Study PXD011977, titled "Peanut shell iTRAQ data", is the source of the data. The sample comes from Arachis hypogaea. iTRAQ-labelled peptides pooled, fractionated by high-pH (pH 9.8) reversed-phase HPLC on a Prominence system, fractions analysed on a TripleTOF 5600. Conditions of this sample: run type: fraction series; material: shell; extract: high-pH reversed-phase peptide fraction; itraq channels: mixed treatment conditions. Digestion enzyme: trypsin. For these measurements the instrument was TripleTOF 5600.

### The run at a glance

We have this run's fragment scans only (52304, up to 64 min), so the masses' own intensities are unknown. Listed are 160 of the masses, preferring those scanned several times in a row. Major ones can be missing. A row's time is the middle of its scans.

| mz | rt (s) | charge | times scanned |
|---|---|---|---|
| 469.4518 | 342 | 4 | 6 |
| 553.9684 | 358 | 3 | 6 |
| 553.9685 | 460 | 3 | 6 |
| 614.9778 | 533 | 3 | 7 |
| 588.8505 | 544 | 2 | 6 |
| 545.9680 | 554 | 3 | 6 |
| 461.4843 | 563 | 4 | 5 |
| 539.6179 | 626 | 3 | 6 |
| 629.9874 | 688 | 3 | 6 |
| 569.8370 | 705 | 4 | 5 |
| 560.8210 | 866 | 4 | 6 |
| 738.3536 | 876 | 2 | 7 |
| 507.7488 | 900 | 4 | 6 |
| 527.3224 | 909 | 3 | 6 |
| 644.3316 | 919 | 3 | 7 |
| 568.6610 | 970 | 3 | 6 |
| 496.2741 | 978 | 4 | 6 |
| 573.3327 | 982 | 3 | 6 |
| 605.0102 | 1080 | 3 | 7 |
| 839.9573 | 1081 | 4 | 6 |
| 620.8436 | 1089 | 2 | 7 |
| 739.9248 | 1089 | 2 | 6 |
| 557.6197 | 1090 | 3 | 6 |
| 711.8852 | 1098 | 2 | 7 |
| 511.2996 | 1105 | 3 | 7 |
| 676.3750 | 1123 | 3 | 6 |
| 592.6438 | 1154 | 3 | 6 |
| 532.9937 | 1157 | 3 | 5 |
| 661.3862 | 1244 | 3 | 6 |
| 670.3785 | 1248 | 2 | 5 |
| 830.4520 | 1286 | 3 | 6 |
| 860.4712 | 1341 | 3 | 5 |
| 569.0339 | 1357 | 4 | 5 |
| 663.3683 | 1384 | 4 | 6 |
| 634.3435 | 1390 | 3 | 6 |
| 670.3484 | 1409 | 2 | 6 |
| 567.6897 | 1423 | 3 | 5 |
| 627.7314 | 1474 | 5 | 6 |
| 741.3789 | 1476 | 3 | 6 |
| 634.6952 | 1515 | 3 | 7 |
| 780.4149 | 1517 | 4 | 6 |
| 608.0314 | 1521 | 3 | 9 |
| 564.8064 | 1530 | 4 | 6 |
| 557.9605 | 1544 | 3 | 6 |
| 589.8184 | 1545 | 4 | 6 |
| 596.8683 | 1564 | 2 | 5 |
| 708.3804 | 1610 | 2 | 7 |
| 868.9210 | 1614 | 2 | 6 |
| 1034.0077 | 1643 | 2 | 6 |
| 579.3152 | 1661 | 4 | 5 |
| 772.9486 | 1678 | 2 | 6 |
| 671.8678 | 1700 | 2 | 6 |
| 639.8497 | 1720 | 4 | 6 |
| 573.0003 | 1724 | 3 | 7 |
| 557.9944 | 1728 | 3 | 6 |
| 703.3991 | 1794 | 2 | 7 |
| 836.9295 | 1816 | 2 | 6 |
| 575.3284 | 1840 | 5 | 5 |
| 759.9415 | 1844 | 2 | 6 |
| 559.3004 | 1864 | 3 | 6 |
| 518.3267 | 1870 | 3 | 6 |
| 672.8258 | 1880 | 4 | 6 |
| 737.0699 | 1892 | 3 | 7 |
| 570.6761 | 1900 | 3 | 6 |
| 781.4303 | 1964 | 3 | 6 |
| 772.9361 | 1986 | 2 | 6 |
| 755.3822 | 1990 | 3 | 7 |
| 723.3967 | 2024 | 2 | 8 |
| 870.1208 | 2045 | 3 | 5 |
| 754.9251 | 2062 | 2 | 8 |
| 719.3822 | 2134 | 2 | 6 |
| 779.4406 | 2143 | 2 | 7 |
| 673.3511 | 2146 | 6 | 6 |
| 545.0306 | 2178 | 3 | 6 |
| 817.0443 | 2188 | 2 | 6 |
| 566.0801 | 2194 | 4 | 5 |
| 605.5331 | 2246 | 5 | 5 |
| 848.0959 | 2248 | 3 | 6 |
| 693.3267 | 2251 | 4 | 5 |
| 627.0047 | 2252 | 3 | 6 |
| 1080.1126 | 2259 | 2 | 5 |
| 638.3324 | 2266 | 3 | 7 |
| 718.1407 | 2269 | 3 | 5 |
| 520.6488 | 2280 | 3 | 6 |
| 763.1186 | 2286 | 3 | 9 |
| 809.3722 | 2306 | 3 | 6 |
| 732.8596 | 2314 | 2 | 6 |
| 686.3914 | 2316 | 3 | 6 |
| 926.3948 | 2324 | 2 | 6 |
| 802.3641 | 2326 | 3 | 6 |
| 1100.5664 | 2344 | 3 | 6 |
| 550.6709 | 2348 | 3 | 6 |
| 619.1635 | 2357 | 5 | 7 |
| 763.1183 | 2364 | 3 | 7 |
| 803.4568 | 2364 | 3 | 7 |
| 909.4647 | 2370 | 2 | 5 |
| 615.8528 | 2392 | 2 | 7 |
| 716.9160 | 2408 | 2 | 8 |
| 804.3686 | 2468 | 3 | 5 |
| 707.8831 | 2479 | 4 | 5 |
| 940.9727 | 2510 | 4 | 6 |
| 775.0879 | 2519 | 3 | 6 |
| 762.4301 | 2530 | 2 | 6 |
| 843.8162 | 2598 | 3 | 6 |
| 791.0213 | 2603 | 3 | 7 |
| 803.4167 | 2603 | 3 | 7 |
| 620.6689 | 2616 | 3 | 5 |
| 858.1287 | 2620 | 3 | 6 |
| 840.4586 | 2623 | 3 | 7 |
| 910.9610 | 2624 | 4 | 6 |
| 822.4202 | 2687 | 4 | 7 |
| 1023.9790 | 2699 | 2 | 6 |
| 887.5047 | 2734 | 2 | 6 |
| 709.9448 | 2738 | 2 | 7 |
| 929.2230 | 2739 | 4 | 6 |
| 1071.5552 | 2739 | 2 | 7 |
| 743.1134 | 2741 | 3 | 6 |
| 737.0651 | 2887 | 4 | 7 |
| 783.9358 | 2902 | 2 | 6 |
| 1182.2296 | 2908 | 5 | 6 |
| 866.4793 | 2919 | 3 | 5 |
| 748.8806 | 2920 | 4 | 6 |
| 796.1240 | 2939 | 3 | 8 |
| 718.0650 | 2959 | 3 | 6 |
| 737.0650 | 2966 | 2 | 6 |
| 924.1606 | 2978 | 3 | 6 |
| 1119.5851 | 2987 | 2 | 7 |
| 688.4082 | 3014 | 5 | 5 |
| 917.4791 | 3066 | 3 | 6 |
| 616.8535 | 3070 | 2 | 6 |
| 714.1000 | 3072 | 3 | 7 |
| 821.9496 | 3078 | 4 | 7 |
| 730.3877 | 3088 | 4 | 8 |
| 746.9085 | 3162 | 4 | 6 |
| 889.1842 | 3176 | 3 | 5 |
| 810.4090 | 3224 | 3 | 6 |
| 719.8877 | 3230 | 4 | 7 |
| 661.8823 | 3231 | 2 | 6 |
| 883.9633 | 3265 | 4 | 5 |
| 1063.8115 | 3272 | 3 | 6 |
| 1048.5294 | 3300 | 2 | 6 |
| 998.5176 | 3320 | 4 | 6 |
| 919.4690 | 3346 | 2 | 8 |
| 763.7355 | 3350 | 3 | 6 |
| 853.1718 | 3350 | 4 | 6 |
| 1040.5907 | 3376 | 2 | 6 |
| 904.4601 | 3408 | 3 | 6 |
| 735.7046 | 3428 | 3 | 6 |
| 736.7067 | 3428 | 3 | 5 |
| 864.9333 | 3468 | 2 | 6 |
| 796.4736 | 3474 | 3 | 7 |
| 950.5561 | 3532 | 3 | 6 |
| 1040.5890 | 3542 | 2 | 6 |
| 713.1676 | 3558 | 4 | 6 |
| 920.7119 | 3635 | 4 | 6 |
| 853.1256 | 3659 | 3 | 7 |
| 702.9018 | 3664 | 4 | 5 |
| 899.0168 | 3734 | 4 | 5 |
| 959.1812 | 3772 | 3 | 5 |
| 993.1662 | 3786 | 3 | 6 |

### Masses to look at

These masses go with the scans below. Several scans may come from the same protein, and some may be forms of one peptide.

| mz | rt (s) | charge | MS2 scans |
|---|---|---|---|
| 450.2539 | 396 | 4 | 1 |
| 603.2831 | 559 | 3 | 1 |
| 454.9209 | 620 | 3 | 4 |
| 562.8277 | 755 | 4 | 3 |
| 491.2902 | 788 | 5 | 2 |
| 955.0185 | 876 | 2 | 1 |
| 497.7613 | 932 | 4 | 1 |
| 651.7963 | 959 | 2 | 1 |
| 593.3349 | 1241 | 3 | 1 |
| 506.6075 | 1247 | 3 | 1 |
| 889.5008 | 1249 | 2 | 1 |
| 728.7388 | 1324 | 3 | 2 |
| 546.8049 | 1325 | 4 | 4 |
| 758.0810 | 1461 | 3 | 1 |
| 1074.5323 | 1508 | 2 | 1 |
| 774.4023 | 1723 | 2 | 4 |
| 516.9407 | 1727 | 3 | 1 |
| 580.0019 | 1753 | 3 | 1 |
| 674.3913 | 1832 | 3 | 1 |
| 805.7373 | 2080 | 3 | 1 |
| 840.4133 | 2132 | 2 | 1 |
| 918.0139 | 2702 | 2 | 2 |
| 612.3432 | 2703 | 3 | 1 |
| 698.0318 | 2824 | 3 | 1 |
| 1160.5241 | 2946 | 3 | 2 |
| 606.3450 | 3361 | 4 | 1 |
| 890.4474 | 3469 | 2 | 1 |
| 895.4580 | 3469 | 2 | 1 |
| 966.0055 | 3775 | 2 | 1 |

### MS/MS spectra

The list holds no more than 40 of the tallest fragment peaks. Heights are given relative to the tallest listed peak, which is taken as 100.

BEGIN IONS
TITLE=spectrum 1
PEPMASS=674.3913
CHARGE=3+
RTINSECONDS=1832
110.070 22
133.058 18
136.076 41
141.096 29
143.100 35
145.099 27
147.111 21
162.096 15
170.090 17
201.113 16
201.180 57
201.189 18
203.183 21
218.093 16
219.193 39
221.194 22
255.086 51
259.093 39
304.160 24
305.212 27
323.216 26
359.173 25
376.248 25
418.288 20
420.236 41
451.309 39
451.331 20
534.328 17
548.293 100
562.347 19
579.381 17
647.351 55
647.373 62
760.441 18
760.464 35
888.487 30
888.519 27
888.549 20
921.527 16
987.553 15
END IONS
Peptide: (itraq8)-AGDVLQVIDVQQK(itraq8) (strong, 90%)
Source protein: Plastid lipid-associated protein/fibrillin conserved domain-containing protein (Ahy_A06g030044, A0A445CV10)
Assigned peaks: tag ion (305.212), b(1) (376.248), y(1) (451.309), b(3) (548.293), y(2)-17 (562.347), y(2) (579.381), b(4) (647.373), b(5) (760.441), b(6) (888.519), y(5) (921.527)

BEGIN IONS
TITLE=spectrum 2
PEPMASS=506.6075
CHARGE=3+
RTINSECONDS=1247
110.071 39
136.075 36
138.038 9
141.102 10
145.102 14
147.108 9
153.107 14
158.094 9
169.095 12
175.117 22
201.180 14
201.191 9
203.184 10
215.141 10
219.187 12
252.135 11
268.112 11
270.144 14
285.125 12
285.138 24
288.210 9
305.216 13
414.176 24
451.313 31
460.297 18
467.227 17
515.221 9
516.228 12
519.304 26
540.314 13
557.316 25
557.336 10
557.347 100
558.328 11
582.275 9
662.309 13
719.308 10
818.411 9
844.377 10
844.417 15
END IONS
Peptide: FHETFVTVPATIR (very strong, 99%)
Source protein: Peroxidase (Ahy_B05g079661, A0A444ZAI4)
Assigned peaks: immonium H (110.071), y(1)-17 (158.094), y(1) (175.117), internal-PAT-18 (252.135), internal-PAT (270.144), b(2) (285.138), b(3) (414.176), b(4) (515.221), y(5)-17 (540.314), y(5) (557.336)

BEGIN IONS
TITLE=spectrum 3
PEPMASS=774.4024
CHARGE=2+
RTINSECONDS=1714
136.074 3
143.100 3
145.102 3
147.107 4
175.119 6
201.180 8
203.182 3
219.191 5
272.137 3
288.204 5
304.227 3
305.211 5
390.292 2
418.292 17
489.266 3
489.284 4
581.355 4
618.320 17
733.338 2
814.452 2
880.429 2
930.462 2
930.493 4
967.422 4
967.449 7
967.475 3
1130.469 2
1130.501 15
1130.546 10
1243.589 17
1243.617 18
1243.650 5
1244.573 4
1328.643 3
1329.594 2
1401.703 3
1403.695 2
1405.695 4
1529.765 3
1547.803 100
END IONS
Peptide: (itraq8)-LYSFDESLNR (very strong, 99%)
Source protein: Protein SIEVE ELEMENT OCCLUSION B (Ahy_B09g097957, A0A444XQB3)
Assigned peaks: immonium Y (136.074), y(1) (175.119), y(2)-17 (272.137), tag ion (305.211), b(1) (418.292), y(4) (489.284), b(2) (581.355), y(5) (618.320), y(6) (733.338), y(7) (880.429), b(5) (930.493), y(8) (967.449), y(9) (1130.501), p (1547.803)

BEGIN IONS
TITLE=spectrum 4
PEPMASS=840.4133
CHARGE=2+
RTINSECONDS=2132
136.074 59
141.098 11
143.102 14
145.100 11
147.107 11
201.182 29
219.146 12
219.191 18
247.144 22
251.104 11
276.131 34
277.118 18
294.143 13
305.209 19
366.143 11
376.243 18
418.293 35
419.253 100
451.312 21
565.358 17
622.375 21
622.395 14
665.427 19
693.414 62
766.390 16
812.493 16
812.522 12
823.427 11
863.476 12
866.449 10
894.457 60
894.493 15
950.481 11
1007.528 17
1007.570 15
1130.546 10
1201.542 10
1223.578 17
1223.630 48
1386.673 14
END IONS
Peptide: (itraq8)-NPSYGALTDYQF (very strong, 99%)
Source protein: Methylenetetrahydrofolate reductase (Ahy_A01g003736, A0A445ETR1)
Assigned peaks: immonium Y (136.074), y(2)-18 (276.131), y(2)-17 (277.118), y(2) (294.143), tag ion (305.209), b(1) (419.253), b(4) (766.390), b(5) (823.427), b(6) (894.457), b(7) (1007.528), b(9) (1223.630), b(10) (1386.673)

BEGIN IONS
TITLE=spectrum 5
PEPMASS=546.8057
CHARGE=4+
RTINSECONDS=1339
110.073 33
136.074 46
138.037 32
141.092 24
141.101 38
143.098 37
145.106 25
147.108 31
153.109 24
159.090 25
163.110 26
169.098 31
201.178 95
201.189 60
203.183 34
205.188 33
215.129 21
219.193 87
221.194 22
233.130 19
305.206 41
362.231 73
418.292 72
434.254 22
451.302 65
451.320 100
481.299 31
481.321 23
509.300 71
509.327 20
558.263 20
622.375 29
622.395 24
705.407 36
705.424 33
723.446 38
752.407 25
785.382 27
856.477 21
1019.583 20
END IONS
Peptide: (itraq8)-GFLTINSQPAVN(deam)GEK(itraq8) (strong, 90%)
Source protein: Methylenetetrahydrofolate reductase (Ahy_A01g003736, A0A445ETR1)
Assigned peaks: b(1) (362.231), y(1) (451.320), a(2) (481.299), b(2) (509.300), b(3) (622.395), b(4)-18 (705.424), b(4) (723.446), y(4) (752.407), y(7) (1019.583)

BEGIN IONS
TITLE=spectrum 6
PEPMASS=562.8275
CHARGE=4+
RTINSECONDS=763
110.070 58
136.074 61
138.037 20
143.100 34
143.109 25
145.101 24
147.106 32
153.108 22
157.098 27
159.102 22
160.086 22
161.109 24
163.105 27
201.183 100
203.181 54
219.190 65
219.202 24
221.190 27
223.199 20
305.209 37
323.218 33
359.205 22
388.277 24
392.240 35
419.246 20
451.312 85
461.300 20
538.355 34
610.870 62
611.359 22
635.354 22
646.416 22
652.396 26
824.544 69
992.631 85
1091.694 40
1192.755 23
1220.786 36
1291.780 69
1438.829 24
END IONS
Peptide: (itraq8)-SK(itraq8)PAVEAFASNSK(itraq8) (very strong, 99%)
Source protein: Peroxidase (Ahy_B05g079661, A0A444ZAI4)
Assigned peaks: tag ion (305.209), b(1) (392.240), y(1) (451.312), b(3)^2 (461.300), y(2) (538.355), b(6)^2 (610.870), y(3)-17 (635.354), y(3) (652.396), b(2) (824.544), b(4) (992.631), b(5) (1091.694), b(7) (1291.780), b(8) (1438.829)

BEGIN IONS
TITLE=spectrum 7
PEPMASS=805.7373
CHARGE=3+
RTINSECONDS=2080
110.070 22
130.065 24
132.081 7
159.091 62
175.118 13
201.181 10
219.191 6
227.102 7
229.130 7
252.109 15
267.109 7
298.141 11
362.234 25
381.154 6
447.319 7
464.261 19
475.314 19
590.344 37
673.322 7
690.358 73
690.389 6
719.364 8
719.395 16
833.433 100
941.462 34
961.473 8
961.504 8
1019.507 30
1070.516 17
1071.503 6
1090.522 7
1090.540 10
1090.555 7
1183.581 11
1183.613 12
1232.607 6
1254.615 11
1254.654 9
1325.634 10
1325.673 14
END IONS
Peptide: (itraq8)-GIDENWAAALEHNPEAFAR (very strong, 99%)
Source protein: DNA damage-inducible protein 1 (Ahy_B01g051988, A0A445AN92)
Assigned peaks: immonium H (110.070), immonium W (159.091), y(1) (175.118), internal-PE (227.102), y(2)-17 (229.130), internal-HN (252.109), internal-EH (267.109), internal-PEA (298.141), b(1) (362.234), internal-EHN (381.154), a(2) (447.319), y(4) (464.261), b(2) (475.314), b(3) (590.344), y(6)-17 (673.322), y(6) (690.358), b(4) (719.395), b(5) (833.433), y(8) (941.462), b(6) (1019.507), y(9) (1070.516), b(7) (1090.540), y(10) (1183.581), b(9) (1232.607), y(11) (1254.615), y(12) (1325.673)

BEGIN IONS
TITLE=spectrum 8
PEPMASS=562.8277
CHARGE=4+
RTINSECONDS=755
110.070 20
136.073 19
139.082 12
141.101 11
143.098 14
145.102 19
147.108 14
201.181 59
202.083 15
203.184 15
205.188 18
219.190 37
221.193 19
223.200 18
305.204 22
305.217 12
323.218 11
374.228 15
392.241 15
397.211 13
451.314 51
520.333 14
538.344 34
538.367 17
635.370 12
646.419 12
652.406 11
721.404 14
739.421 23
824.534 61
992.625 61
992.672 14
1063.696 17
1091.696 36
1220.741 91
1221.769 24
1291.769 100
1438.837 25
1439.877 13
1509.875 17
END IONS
The same precursor as scan 6 and at about the same time. Recurring here: scan 6's b(1), b(2), b(4), b(5), b(7), b(8), y(1) and y(2).
Peptide: (itraq8)-SK(itraq8)PAVEAFASNSK(itraq8) (very strong, 99%)
Source protein: Peroxidase (Ahy_B05g079661, A0A444ZAI4)
Assigned peaks: internal-SN (202.083), b(1) (392.241), y(1) (451.314), y(2)-18 (520.333), y(2) (538.344), y(3)-17 (635.370), y(4)-18 (721.404), y(4) (739.421), b(2) (824.534), b(4) (992.625), a(5) (1063.696), b(5) (1091.696), b(6) (1220.741), b(7) (1291.769), b(8) (1438.837), b(9) (1509.875)

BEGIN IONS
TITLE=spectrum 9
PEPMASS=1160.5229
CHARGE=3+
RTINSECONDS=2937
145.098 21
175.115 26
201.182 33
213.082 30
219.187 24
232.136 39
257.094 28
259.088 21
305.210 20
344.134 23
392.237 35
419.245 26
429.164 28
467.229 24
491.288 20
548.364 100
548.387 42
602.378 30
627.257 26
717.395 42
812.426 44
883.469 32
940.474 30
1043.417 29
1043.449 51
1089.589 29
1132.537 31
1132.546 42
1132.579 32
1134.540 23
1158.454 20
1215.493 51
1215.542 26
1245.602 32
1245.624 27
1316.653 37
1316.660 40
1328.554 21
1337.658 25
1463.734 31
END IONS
Peptide: (itraq8)-WASYAGPGGWNDPDMLEIGN(deam)GGMTTEEYR (strong, 90%)
Source protein: Alpha-galactosidase (Ahy_A05g023683, A0A445D468)
Assigned peaks: y(3) (467.229), b(1) (491.288), b(4) (812.426), b(5) (883.469), b(6) (940.474), y(9) (1043.449), y(10) (1158.454), y(11) (1215.493), y(12) (1328.554), b(10) (1337.658)

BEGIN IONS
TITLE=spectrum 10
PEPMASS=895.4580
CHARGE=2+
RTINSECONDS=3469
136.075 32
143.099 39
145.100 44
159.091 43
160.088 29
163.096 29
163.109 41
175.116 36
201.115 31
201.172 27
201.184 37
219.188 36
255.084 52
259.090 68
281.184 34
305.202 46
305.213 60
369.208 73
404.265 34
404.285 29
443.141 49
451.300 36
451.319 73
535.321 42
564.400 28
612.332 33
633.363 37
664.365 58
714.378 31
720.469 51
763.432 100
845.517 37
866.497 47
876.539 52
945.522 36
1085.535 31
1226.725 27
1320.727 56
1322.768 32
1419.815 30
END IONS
Peptide: not identified

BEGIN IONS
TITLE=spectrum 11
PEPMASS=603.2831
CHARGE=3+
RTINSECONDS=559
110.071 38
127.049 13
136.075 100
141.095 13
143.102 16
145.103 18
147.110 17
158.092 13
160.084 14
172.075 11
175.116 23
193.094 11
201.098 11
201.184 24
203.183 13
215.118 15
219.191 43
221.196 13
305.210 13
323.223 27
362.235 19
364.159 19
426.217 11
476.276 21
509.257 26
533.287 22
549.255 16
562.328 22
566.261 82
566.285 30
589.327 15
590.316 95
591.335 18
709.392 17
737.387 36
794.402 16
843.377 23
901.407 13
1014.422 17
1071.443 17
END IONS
Peptide: (itraq8)-GGGGGFGGGGGGYGGGGYR (very strong, 99%)
Source protein: RRM domain-containing protein (Ahy_A04g021461, A0A445DKG9)
Assigned peaks: immonium Y (136.075), y(1)-17 (158.092), y(1) (175.116), tag ion (305.210), b(1) (362.235), b(3) (476.276), y(5) (509.257), b(4) (533.287), y(6) (566.261), b(5) (590.316), a(6) (709.392), b(6) (737.387), b(7) (794.402), y(9) (843.377), y(12) (1014.422), y(13) (1071.443)

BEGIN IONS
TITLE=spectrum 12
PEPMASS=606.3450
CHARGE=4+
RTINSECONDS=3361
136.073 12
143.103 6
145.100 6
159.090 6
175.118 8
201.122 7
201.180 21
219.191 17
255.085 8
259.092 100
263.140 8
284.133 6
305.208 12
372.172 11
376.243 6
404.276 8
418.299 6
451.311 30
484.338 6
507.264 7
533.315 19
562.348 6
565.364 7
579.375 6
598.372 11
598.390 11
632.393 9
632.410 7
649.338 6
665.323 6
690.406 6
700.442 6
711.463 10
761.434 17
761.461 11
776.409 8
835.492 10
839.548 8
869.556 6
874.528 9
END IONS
Peptide: (itraq8)-VEVELQEALASLEQQK(itraq8) (strong, 90%)
Source protein: ATP synthase subunit b (Ahy_A08g040898, A0A445C0Y5)
Assigned peaks: b(1) (404.276), y(1) (451.311), b(2) (533.315), y(2)-17 (562.348), y(2) (579.375), b(3) (632.393), y(3)-17 (690.406), b(4) (761.434), b(5) (874.528)

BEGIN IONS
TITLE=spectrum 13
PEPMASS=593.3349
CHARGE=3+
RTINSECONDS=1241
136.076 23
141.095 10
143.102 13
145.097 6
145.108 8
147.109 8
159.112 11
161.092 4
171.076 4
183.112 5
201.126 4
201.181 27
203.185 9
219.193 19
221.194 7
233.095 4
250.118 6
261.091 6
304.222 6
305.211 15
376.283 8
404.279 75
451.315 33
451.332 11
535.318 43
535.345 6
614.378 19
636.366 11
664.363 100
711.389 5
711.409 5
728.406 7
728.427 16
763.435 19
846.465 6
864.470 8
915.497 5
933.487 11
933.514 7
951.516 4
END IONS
Peptide: (itraq8)-VMEVTSVNYK(itraq8) (very strong, 99%)
Source protein: Protein SIEVE ELEMENT OCCLUSION B (Ahy_B09g097957, A0A444XQB3)
Assigned peaks: immonium Y (136.076), internal-ME-28 (233.095), internal-ME (261.091), tag ion (305.211), a(1) (376.283), b(1) (404.279), y(1) (451.315), b(2) (535.318), y(2) (614.378), a(3) (636.366), b(3) (664.363), y(3)-17 (711.389), y(3) (728.427), b(4) (763.435), b(5)-18 (846.465), b(5) (864.470), b(6)-18 (933.514), b(6) (951.516)

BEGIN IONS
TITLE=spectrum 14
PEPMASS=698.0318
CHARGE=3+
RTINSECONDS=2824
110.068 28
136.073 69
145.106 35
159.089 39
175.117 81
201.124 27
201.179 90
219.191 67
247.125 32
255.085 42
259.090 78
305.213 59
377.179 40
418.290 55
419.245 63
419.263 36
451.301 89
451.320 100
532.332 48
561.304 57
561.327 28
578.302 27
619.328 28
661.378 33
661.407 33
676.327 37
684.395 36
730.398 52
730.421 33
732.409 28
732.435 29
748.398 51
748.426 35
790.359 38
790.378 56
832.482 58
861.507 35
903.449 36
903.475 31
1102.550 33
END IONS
Peptide: (itraq8)-NIESLEAQLNDALSDR (very strong, 99%)
Source protein: GRIP domain-containing protein (Ahy_Scaffold1g107190, A0A444WUU4)
Assigned peaks: y(1) (175.117), tag ion (305.213), y(3) (377.179), b(1) (419.263), b(2) (532.332), y(5) (561.304), b(3) (661.378), y(6) (676.327), b(4)-18 (730.398), b(4) (748.426), y(7) (790.378), b(5) (861.507), y(8) (903.449), y(10) (1102.550)

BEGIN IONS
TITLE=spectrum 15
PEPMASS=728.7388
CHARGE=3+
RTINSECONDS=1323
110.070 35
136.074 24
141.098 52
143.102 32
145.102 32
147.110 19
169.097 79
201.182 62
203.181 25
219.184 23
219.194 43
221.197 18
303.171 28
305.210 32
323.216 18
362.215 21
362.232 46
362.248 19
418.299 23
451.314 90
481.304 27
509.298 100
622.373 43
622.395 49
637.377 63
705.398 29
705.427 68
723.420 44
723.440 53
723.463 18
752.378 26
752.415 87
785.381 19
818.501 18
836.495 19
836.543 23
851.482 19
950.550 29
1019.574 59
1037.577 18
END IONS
The same neutral mass as scan 5, at another charge and at about the same time. The peaks in common include scan 5's b(1), b(2), b(3), b(4), y(1), y(4) and y(7).
Peptide: (itraq8)-GFLTINSQPAVN(deam)GEK(itraq8) (very strong, 99%)
Source protein: Methylenetetrahydrofolate reductase (Ahy_A01g003736, A0A445ETR1)
Assigned peaks: internal-PA (169.097), tag ion (305.210), b(1) (362.232), y(1) (451.314), a(2) (481.304), b(2) (509.298), b(3) (622.395), y(3) (637.377), b(4)-18 (705.427), b(4) (723.440), y(4) (752.415), b(5)-18 (818.501), y(5) (851.482), b(6) (950.550), y(7) (1019.574), b(7) (1037.577)

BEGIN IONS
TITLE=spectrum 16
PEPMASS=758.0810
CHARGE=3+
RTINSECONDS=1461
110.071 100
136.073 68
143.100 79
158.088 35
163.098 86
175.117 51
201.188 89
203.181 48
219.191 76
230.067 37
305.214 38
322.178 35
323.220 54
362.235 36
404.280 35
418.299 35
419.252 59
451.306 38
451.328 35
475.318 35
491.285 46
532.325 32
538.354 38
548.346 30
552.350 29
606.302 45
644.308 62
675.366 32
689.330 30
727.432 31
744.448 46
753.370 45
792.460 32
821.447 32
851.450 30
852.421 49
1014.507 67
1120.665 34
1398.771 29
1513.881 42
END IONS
Peptide: (itraq8)-RPPTGPPLHYVGPFEFR via the M+1 peak (moderate, 70%)
Source protein: indole-3-glycerol-phosphate synthase (Ahy_B02g061400, A0A445AKZ4), if the peptide is right
Assigned peaks: immonium H (110.071), immonium Y (136.073), y(1) (175.117), tag ion (305.214), y(7) (851.450), y(8) (1014.507), b(8) (1120.665)

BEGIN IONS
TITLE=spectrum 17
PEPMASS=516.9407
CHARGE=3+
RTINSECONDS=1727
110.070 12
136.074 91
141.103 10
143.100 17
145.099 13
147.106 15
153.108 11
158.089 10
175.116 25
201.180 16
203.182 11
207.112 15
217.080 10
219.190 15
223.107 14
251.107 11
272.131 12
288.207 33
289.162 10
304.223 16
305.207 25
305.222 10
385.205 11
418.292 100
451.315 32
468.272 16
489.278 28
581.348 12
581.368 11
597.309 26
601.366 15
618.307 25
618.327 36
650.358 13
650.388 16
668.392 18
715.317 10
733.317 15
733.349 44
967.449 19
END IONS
Peptide: (itraq8)-LYSFDESLNR via the M+1 peak (very strong, 99%)
Source protein: Protein SIEVE ELEMENT OCCLUSION B (Ahy_B09g097957, A0A444XQB3)
Assigned peaks: immonium Y (136.074), internal-ES (217.080), y(2) (289.162), b(1) (418.292), y(4) (489.278), y(5) (618.327), b(3)-18 (650.388), b(3) (668.392), y(6) (733.349), y(8) (967.449)

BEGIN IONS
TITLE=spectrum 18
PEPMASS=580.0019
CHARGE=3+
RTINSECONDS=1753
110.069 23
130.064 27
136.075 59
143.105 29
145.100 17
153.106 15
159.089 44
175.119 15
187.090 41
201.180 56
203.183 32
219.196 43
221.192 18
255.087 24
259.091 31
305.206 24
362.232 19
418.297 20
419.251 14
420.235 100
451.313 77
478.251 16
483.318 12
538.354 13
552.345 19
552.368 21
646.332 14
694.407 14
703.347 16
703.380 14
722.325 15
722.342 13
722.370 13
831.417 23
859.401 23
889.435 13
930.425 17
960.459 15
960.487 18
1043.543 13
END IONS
Peptide: (itraq8)-DPEGWAILTK(itraq8) (very strong, 99%)
Source protein: a variant or close relative of Protein SIEVE ELEMENT OCCLUSION B (Ahy_B09g097957, A0A444XQB3)
Assigned peaks: immonium W (159.089), b(1) (420.235), y(1) (451.313), y(2) (552.368), b(3) (646.332), b(4) (703.347), b(5) (889.435), b(6) (960.487)

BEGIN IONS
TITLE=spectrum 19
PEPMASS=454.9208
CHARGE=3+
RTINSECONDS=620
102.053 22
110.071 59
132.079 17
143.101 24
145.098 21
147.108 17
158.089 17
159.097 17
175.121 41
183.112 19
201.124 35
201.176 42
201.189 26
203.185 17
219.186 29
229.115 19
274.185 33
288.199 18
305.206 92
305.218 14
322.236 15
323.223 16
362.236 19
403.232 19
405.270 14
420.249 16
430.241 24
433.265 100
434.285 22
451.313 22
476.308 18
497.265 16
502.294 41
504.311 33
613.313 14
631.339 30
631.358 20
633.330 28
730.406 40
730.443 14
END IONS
Peptide: (itraq8)-QAEVEVEVR (very strong, 99%)
Source protein: glycine--tRNA ligase (Ahy_B09g095380, A0A444XDP1)
Assigned peaks: immonium E (102.053), y(1) (175.121), y(2) (274.185), y(3) (403.232), a(1) (405.270), b(1) (433.265), a(2) (476.308), y(4) (502.294), b(2) (504.311), y(5) (631.339), y(6) (730.406)

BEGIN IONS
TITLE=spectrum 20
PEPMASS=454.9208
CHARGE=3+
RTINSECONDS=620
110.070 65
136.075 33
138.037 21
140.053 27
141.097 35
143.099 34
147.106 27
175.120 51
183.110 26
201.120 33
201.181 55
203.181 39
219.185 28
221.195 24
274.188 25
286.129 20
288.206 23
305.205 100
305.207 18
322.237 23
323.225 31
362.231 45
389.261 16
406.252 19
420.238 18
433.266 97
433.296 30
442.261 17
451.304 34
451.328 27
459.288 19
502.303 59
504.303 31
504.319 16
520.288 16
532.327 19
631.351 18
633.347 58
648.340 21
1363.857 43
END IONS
Same precursor as scan 19 and at about the same time. Shared peaks include that scan's b(1), b(2), y(1), y(2), y(4) and y(5).
Peptide: (itraq8)-QAEVEVEVR (very strong, 99%)
Source protein: glycine--tRNA ligase (Ahy_B09g095380, A0A444XDP1)
Assigned peaks: y(1) (175.120), y(2) (274.188), b(1) (433.266), y(4) (502.303), b(2) (504.303), y(5) (631.351), b(3) (633.347)

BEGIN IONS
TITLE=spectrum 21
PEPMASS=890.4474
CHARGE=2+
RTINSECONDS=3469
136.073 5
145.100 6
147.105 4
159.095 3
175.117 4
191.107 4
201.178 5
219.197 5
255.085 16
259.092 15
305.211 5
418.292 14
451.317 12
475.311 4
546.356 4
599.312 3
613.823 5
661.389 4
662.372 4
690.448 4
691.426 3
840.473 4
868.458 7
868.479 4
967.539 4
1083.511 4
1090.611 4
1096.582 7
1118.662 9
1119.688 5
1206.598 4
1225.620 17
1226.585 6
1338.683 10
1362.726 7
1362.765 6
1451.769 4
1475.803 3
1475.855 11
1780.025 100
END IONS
Peptide: unidentified

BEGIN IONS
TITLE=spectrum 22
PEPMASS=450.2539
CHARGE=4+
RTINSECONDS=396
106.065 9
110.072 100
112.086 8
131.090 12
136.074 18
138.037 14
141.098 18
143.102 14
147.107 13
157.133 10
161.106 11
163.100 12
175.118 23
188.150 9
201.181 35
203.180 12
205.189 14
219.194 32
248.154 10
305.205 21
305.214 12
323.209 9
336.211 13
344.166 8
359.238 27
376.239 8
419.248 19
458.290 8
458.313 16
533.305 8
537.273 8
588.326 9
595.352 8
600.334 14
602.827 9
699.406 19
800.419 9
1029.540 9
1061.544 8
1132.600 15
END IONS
Peptide: (itraq8)-NYPREPAAHVAIR (strong, 90%)
Source protein: Macro domain-containing protein (Ahy_B03g062507, A0A444ZUE9)
Assigned peaks: immonium H (110.072), immonium R-17 (112.086), immonium Y (136.074), y(1) (175.118), tag ion (305.214), y(3) (359.238), y(11)-17^2 (600.334), b(7) (1132.600)

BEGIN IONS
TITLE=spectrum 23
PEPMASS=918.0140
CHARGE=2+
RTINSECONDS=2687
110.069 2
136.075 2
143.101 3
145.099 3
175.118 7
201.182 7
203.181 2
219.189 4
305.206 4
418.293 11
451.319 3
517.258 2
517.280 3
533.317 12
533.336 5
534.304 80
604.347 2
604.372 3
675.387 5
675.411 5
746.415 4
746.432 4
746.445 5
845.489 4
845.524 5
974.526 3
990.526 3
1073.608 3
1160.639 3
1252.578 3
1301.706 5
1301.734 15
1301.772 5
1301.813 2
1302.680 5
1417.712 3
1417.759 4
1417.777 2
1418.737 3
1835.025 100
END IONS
Peptide: (itraq8)-IDAAAVEVLDPYVR (very strong, 99%)
Source protein: C2H2-type domain-containing protein (Ahy_B08g090203, A0A444XZR6)
Assigned peaks: immonium Y (136.075), y(1) (175.118), b(1) (418.293), y(4)-17 (517.280), b(2) (533.317), y(4) (534.304), b(3) (604.372), b(4) (675.387), b(5) (746.432), b(6) (845.489), b(7) (974.526), y(8) (990.526), b(8) (1073.608), y(10) (1160.639), b(10) (1301.734), y(12) (1302.680), y(13) (1417.712)

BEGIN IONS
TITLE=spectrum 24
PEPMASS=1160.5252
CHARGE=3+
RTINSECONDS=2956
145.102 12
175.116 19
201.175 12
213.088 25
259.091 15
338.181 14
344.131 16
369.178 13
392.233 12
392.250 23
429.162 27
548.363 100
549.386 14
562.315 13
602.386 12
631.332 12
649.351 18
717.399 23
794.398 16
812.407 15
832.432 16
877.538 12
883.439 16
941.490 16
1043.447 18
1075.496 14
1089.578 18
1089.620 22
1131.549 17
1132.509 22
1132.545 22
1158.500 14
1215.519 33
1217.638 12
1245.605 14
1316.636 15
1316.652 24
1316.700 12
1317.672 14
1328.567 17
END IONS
Same precursor as scan 9 and at about the same time. Recurring here: that scan's b(4), y(9), y(11) and y(12).
Peptide: (itraq8)-WASYAGPGGWNDPDMLEIGN(deam)GGMTTEEYR (weak, 55%)
Source protein: Alpha-galactosidase (Ahy_A05g023683, A0A445D468), if the peptide is right
Assigned peaks: y(1) (175.116), y(2) (338.181), b(2) (562.315), b(3) (649.351), b(4)-18 (794.398), b(4) (812.407), b(5) (883.439), y(9) (1043.447), y(11) (1215.519), y(12) (1328.567)

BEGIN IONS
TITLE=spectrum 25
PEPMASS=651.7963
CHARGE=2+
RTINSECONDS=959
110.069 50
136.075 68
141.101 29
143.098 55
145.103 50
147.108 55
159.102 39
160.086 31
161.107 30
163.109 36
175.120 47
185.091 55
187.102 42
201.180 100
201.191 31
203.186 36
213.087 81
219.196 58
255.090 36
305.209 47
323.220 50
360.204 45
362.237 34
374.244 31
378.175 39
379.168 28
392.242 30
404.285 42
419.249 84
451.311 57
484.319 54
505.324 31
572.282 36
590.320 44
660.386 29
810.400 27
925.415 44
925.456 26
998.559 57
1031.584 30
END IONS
Peptide: (itraq8)-GGGGGYGDPDF (very strong, 99%)
Source protein: RRM domain-containing protein (Ahy_A04g021461, A0A445DKG9)
Assigned peaks: immonium Y (136.075), tag ion (305.209), b(1) (362.237), b(2) (419.249), b(5) (590.320), b(7) (810.400), b(8) (925.415)

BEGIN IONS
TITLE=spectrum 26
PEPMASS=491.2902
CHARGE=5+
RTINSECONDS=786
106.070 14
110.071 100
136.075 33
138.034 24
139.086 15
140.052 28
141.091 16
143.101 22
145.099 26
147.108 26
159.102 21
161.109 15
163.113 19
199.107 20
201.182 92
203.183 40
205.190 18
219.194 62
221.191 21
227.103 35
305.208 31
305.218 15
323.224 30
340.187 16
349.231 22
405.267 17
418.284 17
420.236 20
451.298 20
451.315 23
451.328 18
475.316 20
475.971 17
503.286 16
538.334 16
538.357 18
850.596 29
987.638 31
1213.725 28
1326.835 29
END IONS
Peptide: (itraq8)-LK(itraq8)HPELVMEQTSK(itraq8) (very strong, 99%)
Source protein: C2H2-type domain-containing protein (Ahy_B08g090203, A0A444XZR6)
Assigned peaks: immonium H (110.071), internal-PEL (340.187), y(1) (451.315), b(7)^3 (475.971), y(2) (538.357), b(2) (850.596), b(3) (987.638), b(6) (1326.835)

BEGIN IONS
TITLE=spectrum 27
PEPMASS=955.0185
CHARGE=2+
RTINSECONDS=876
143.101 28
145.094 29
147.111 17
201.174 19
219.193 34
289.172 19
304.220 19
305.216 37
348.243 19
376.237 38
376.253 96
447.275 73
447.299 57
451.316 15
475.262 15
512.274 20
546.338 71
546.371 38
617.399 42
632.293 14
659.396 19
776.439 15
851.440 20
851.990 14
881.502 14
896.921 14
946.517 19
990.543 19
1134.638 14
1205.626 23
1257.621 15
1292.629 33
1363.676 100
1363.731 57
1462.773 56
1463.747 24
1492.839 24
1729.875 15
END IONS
Peptide: (itraq8)-AAVASAGSTTEALSVNR (strong, 90%)
Source protein: GTPase Der (Ahy_B02g057810, A0A445AD79)
Assigned peaks: tag ion (305.216), b(1) (376.253), b(2) (447.299), y(4) (475.262), b(3) (546.371), b(4) (617.399), y(6) (659.396), p-17^2 (946.517), y(9) (990.543), y(12) (1205.626), y(13) (1292.629), y(14) (1363.676), y(15) (1462.773)

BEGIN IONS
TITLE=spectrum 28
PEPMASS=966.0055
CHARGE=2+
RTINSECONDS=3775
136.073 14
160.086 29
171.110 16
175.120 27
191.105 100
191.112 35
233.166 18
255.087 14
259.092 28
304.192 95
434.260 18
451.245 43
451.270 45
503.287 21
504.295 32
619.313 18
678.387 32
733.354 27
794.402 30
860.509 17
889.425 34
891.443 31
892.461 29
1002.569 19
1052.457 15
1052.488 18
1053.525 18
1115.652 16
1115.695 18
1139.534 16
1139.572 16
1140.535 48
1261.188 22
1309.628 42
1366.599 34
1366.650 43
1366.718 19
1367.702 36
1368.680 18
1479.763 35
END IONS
Peptide: (itraq8)-FIGGLSYGVDDQSLR (very strong, 99%)
Source protein: RRM domain-containing protein (Ahy_A04g021461, A0A445DKG9)
Assigned peaks: immonium Y (136.073), y(1) (175.120), y(4) (503.287), y(6) (733.354), y(8) (889.425), y(9) (1052.488), y(10) (1139.534), y(12) (1309.628), y(13) (1366.650), y(14) (1479.763)

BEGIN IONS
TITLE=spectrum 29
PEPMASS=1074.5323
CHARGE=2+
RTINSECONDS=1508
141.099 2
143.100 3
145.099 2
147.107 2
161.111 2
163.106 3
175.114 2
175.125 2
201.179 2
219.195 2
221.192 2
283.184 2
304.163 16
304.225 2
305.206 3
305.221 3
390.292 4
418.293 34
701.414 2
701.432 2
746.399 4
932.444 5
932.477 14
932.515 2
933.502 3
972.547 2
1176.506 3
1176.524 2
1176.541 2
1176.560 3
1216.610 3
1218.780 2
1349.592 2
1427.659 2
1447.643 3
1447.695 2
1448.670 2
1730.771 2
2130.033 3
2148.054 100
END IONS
Peptide: (itraq8)-LPADVGDEN(deam)GETIIDER (moderate, 75%)
Source protein: Macro domain-containing protein (Ahy_B03g062507, A0A444ZUE9), if the peptide is right
Assigned peaks: y(2) (304.163), b(1) (418.293), b(4) (701.414), y(6) (746.399), y(8) (932.477), b(7) (972.547), y(10) (1176.541), b(9) (1216.610), y(13) (1447.643), y(16) (1730.771), p (2148.054)

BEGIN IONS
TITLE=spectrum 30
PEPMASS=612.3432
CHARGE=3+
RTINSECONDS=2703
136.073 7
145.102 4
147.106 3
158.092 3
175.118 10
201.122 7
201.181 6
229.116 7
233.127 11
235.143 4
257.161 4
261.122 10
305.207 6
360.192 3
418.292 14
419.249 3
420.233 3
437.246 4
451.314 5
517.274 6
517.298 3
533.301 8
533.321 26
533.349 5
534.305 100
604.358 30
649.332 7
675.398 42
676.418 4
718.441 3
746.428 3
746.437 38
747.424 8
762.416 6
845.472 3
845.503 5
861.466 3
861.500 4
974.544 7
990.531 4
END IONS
Same neutral mass as scan 23, at another charge and at about the same time. The peaks in common include scan 23's b(3), b(4), b(5), b(6), b(7), y(1), y(4) and y(8).
Peptide: (itraq8)-IDAAAVEVLDPYVR (very strong, 99%)
Source protein: C2H2-type domain-containing protein (Ahy_B08g090203, A0A444XZR6)
Assigned peaks: immonium Y (136.073), y(1)-17 (158.092), y(1) (175.118), internal-VE-28 (201.122), internal-VE (229.116), internal-PY-28 (233.127), y(2)-17 (257.161), internal-PY (261.122), internal-PYV (360.192), b(1) (418.292), y(3) (437.246), y(4)-17 (517.274), b(2) (533.321), y(4) (534.305), b(3) (604.358), y(5) (649.332), b(4) (675.398), a(5) (718.441), b(5) (746.437), y(6) (762.416), b(6) (845.503), y(7) (861.466), b(7) (974.544), y(8) (990.531)

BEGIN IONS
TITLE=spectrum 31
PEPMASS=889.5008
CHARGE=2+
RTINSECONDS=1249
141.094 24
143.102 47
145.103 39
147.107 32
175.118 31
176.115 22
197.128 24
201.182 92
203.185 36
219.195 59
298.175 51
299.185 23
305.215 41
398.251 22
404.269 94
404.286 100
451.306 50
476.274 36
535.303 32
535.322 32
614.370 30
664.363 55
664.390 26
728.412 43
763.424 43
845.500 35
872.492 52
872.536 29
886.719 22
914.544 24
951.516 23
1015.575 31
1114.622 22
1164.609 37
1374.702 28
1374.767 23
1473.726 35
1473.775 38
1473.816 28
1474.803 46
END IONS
The same neutral mass as scan 13, in a different charge state and at about the same time. The peaks in common include scan 13's b(1), b(2), b(3), b(4), b(6), y(1), y(2) and y(3).
Peptide: (itraq8)-VMEVTSVNYK(itraq8) (very strong, 99%)
Source protein: Protein SIEVE ELEMENT OCCLUSION B (Ahy_B09g097957, A0A444XQB3)
Assigned peaks: b(1) (404.286), y(1) (451.306), b(2) (535.322), y(2) (614.370), b(3) (664.363), y(3) (728.412), b(4) (763.424), b(6) (951.516), y(6) (1015.575), y(7) (1114.622), b(8) (1164.609), y(9) (1374.702)

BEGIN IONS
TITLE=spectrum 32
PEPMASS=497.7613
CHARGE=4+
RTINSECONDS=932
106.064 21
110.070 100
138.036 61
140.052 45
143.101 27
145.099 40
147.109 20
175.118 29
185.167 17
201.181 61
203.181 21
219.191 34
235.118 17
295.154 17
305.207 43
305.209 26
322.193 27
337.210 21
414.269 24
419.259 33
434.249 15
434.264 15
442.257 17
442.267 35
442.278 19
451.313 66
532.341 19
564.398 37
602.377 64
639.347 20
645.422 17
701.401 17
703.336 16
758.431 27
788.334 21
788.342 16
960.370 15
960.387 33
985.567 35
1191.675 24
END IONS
Peptide: unidentified

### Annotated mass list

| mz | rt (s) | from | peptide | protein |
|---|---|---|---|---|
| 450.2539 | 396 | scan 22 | (itraq8)-NYPREPAAHVAIR | Macro domain-containing protein (A0A444ZUE9) |
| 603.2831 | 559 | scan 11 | (itraq8)-GGGGGFGGGGGGYGGGGYR | RRM domain-containing protein (A0A445DKG9) |
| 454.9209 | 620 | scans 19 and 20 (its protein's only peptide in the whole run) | (itraq8)-QAEVEVEVR | glycine--tRNA ligase (A0A444XDP1) (rests on one peptide) |
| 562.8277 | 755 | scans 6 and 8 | (itraq8)-SK(itraq8)PAVEAFASNSK(itraq8) | Peroxidase (A0A444ZAI4) |
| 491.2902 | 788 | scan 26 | (itraq8)-LK(itraq8)HPELVMEQTSK(itraq8) | C2H2-type domain-containing protein (A0A444XZR6) |
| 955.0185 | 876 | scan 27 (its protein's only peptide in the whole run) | (itraq8)-AAVASAGSTTEALSVNR | GTPase Der (A0A445AD79) (rests on one peptide) |
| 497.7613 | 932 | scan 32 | no label | - |
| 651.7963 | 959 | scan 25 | (itraq8)-GGGGGYGDPDF | RRM domain-containing protein (A0A445DKG9) |
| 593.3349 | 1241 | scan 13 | (itraq8)-VMEVTSVNYK(itraq8) | Protein SIEVE ELEMENT OCCLUSION B (A0A444XQB3) |
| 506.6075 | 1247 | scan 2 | FHETFVTVPATIR | Peroxidase (A0A444ZAI4) |
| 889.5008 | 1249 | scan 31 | (itraq8)-VMEVTSVNYK(itraq8) | Protein SIEVE ELEMENT OCCLUSION B (A0A444XQB3) |
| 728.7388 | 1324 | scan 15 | (itraq8)-GFLTINSQPAVN(deam)GEK(itraq8) | Methylenetetrahydrofolate reductase (A0A445ETR1) |
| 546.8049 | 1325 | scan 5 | (itraq8)-GFLTINSQPAVN(deam)GEK(itraq8) | Methylenetetrahydrofolate reductase (A0A445ETR1) |
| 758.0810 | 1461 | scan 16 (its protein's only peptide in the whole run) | (itraq8)-RPPTGPPLHYVGPFEFR via the M+1 peak (uncertain) | indole-3-glycerol-phosphate synthase (A0A445AKZ4), if the peptide is right (rests on one peptide) |
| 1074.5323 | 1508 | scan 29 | (itraq8)-LPADVGDEN(deam)GETIIDER (uncertain) | Macro domain-containing protein (A0A444ZUE9), if the peptide is right |
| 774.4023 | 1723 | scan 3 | (itraq8)-LYSFDESLNR | Protein SIEVE ELEMENT OCCLUSION B (A0A444XQB3) |
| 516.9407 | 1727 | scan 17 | (itraq8)-LYSFDESLNR via the M+1 peak | Protein SIEVE ELEMENT OCCLUSION B (A0A444XQB3) |
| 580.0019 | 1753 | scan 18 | (itraq8)-DPEGWAILTK(itraq8) | a variant or close relative of Protein SIEVE ELEMENT OCCLUSION B (A0A444XQB3) |
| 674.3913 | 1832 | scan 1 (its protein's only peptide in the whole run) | (itraq8)-AGDVLQVIDVQQK(itraq8) | Plastid lipid-associated protein/fibrillin conserved domain-containing protein (A0A445CV10) (rests on one peptide) |
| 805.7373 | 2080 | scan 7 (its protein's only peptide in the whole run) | (itraq8)-GIDENWAAALEHNPEAFAR | DNA damage-inducible protein 1 (A0A445AN92) (rests on one peptide) |
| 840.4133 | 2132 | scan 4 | (itraq8)-NPSYGALTDYQF | Methylenetetrahydrofolate reductase (A0A445ETR1) |
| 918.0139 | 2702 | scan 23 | (itraq8)-IDAAAVEVLDPYVR | C2H2-type domain-containing protein (A0A444XZR6) |
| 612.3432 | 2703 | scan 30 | (itraq8)-IDAAAVEVLDPYVR | C2H2-type domain-containing protein (A0A444XZR6) |
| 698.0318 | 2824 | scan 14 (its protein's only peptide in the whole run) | (itraq8)-NIESLEAQLNDALSDR | GRIP domain-containing protein (A0A444WUU4) (rests on one peptide) |
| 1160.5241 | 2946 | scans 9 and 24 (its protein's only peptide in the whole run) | (itraq8)-WASYAGPGGWNDPDMLEIGN(deam)GGMTTEEYR | Alpha-galactosidase (A0A445D468) (rests on one peptide) |
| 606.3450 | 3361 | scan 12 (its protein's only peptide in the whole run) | (itraq8)-VEVELQEALASLEQQK(itraq8) | ATP synthase subunit b (A0A445C0Y5) (rests on one peptide) |
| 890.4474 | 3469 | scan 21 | no label | - |
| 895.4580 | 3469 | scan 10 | no label | - |
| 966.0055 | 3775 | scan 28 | (itraq8)-FIGGLSYGVDDQSLR | RRM domain-containing protein (A0A445DKG9) |

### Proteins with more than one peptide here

- Scans 2, 6 and 8: 2 peptides of Peroxidase (Ahy_B05g079661, A0A444ZAI4). These scans cover residues 49-61 and 281-293 of its 326 residues.
- Scans 3, 13, 17, 18 and 31: 3 peptides of Protein SIEVE ELEMENT OCCLUSION B (Ahy_B09g097957, A0A444XQB3) or of its close relatives.
- Scans 4, 5 and 15: 2 peptides of Methylenetetrahydrofolate reductase (Ahy_A01g003736, A0A445ETR1). These scans cover residues 361-372 and 437-451 of its 596 residues.
- Scans 11, 25 and 28: 3 peptides of RRM domain-containing protein (Ahy_A04g021461, A0A445DKG9). These scans cover residues 39-53, 121-139 and 141-151 of its 151 residues.
- Scans 23, 26 and 30: 2 peptides of C2H2-type domain-containing protein (Ahy_B08g090203, A0A444XZR6). These scans cover residues 302-315 and 349-361 of its 556 residues.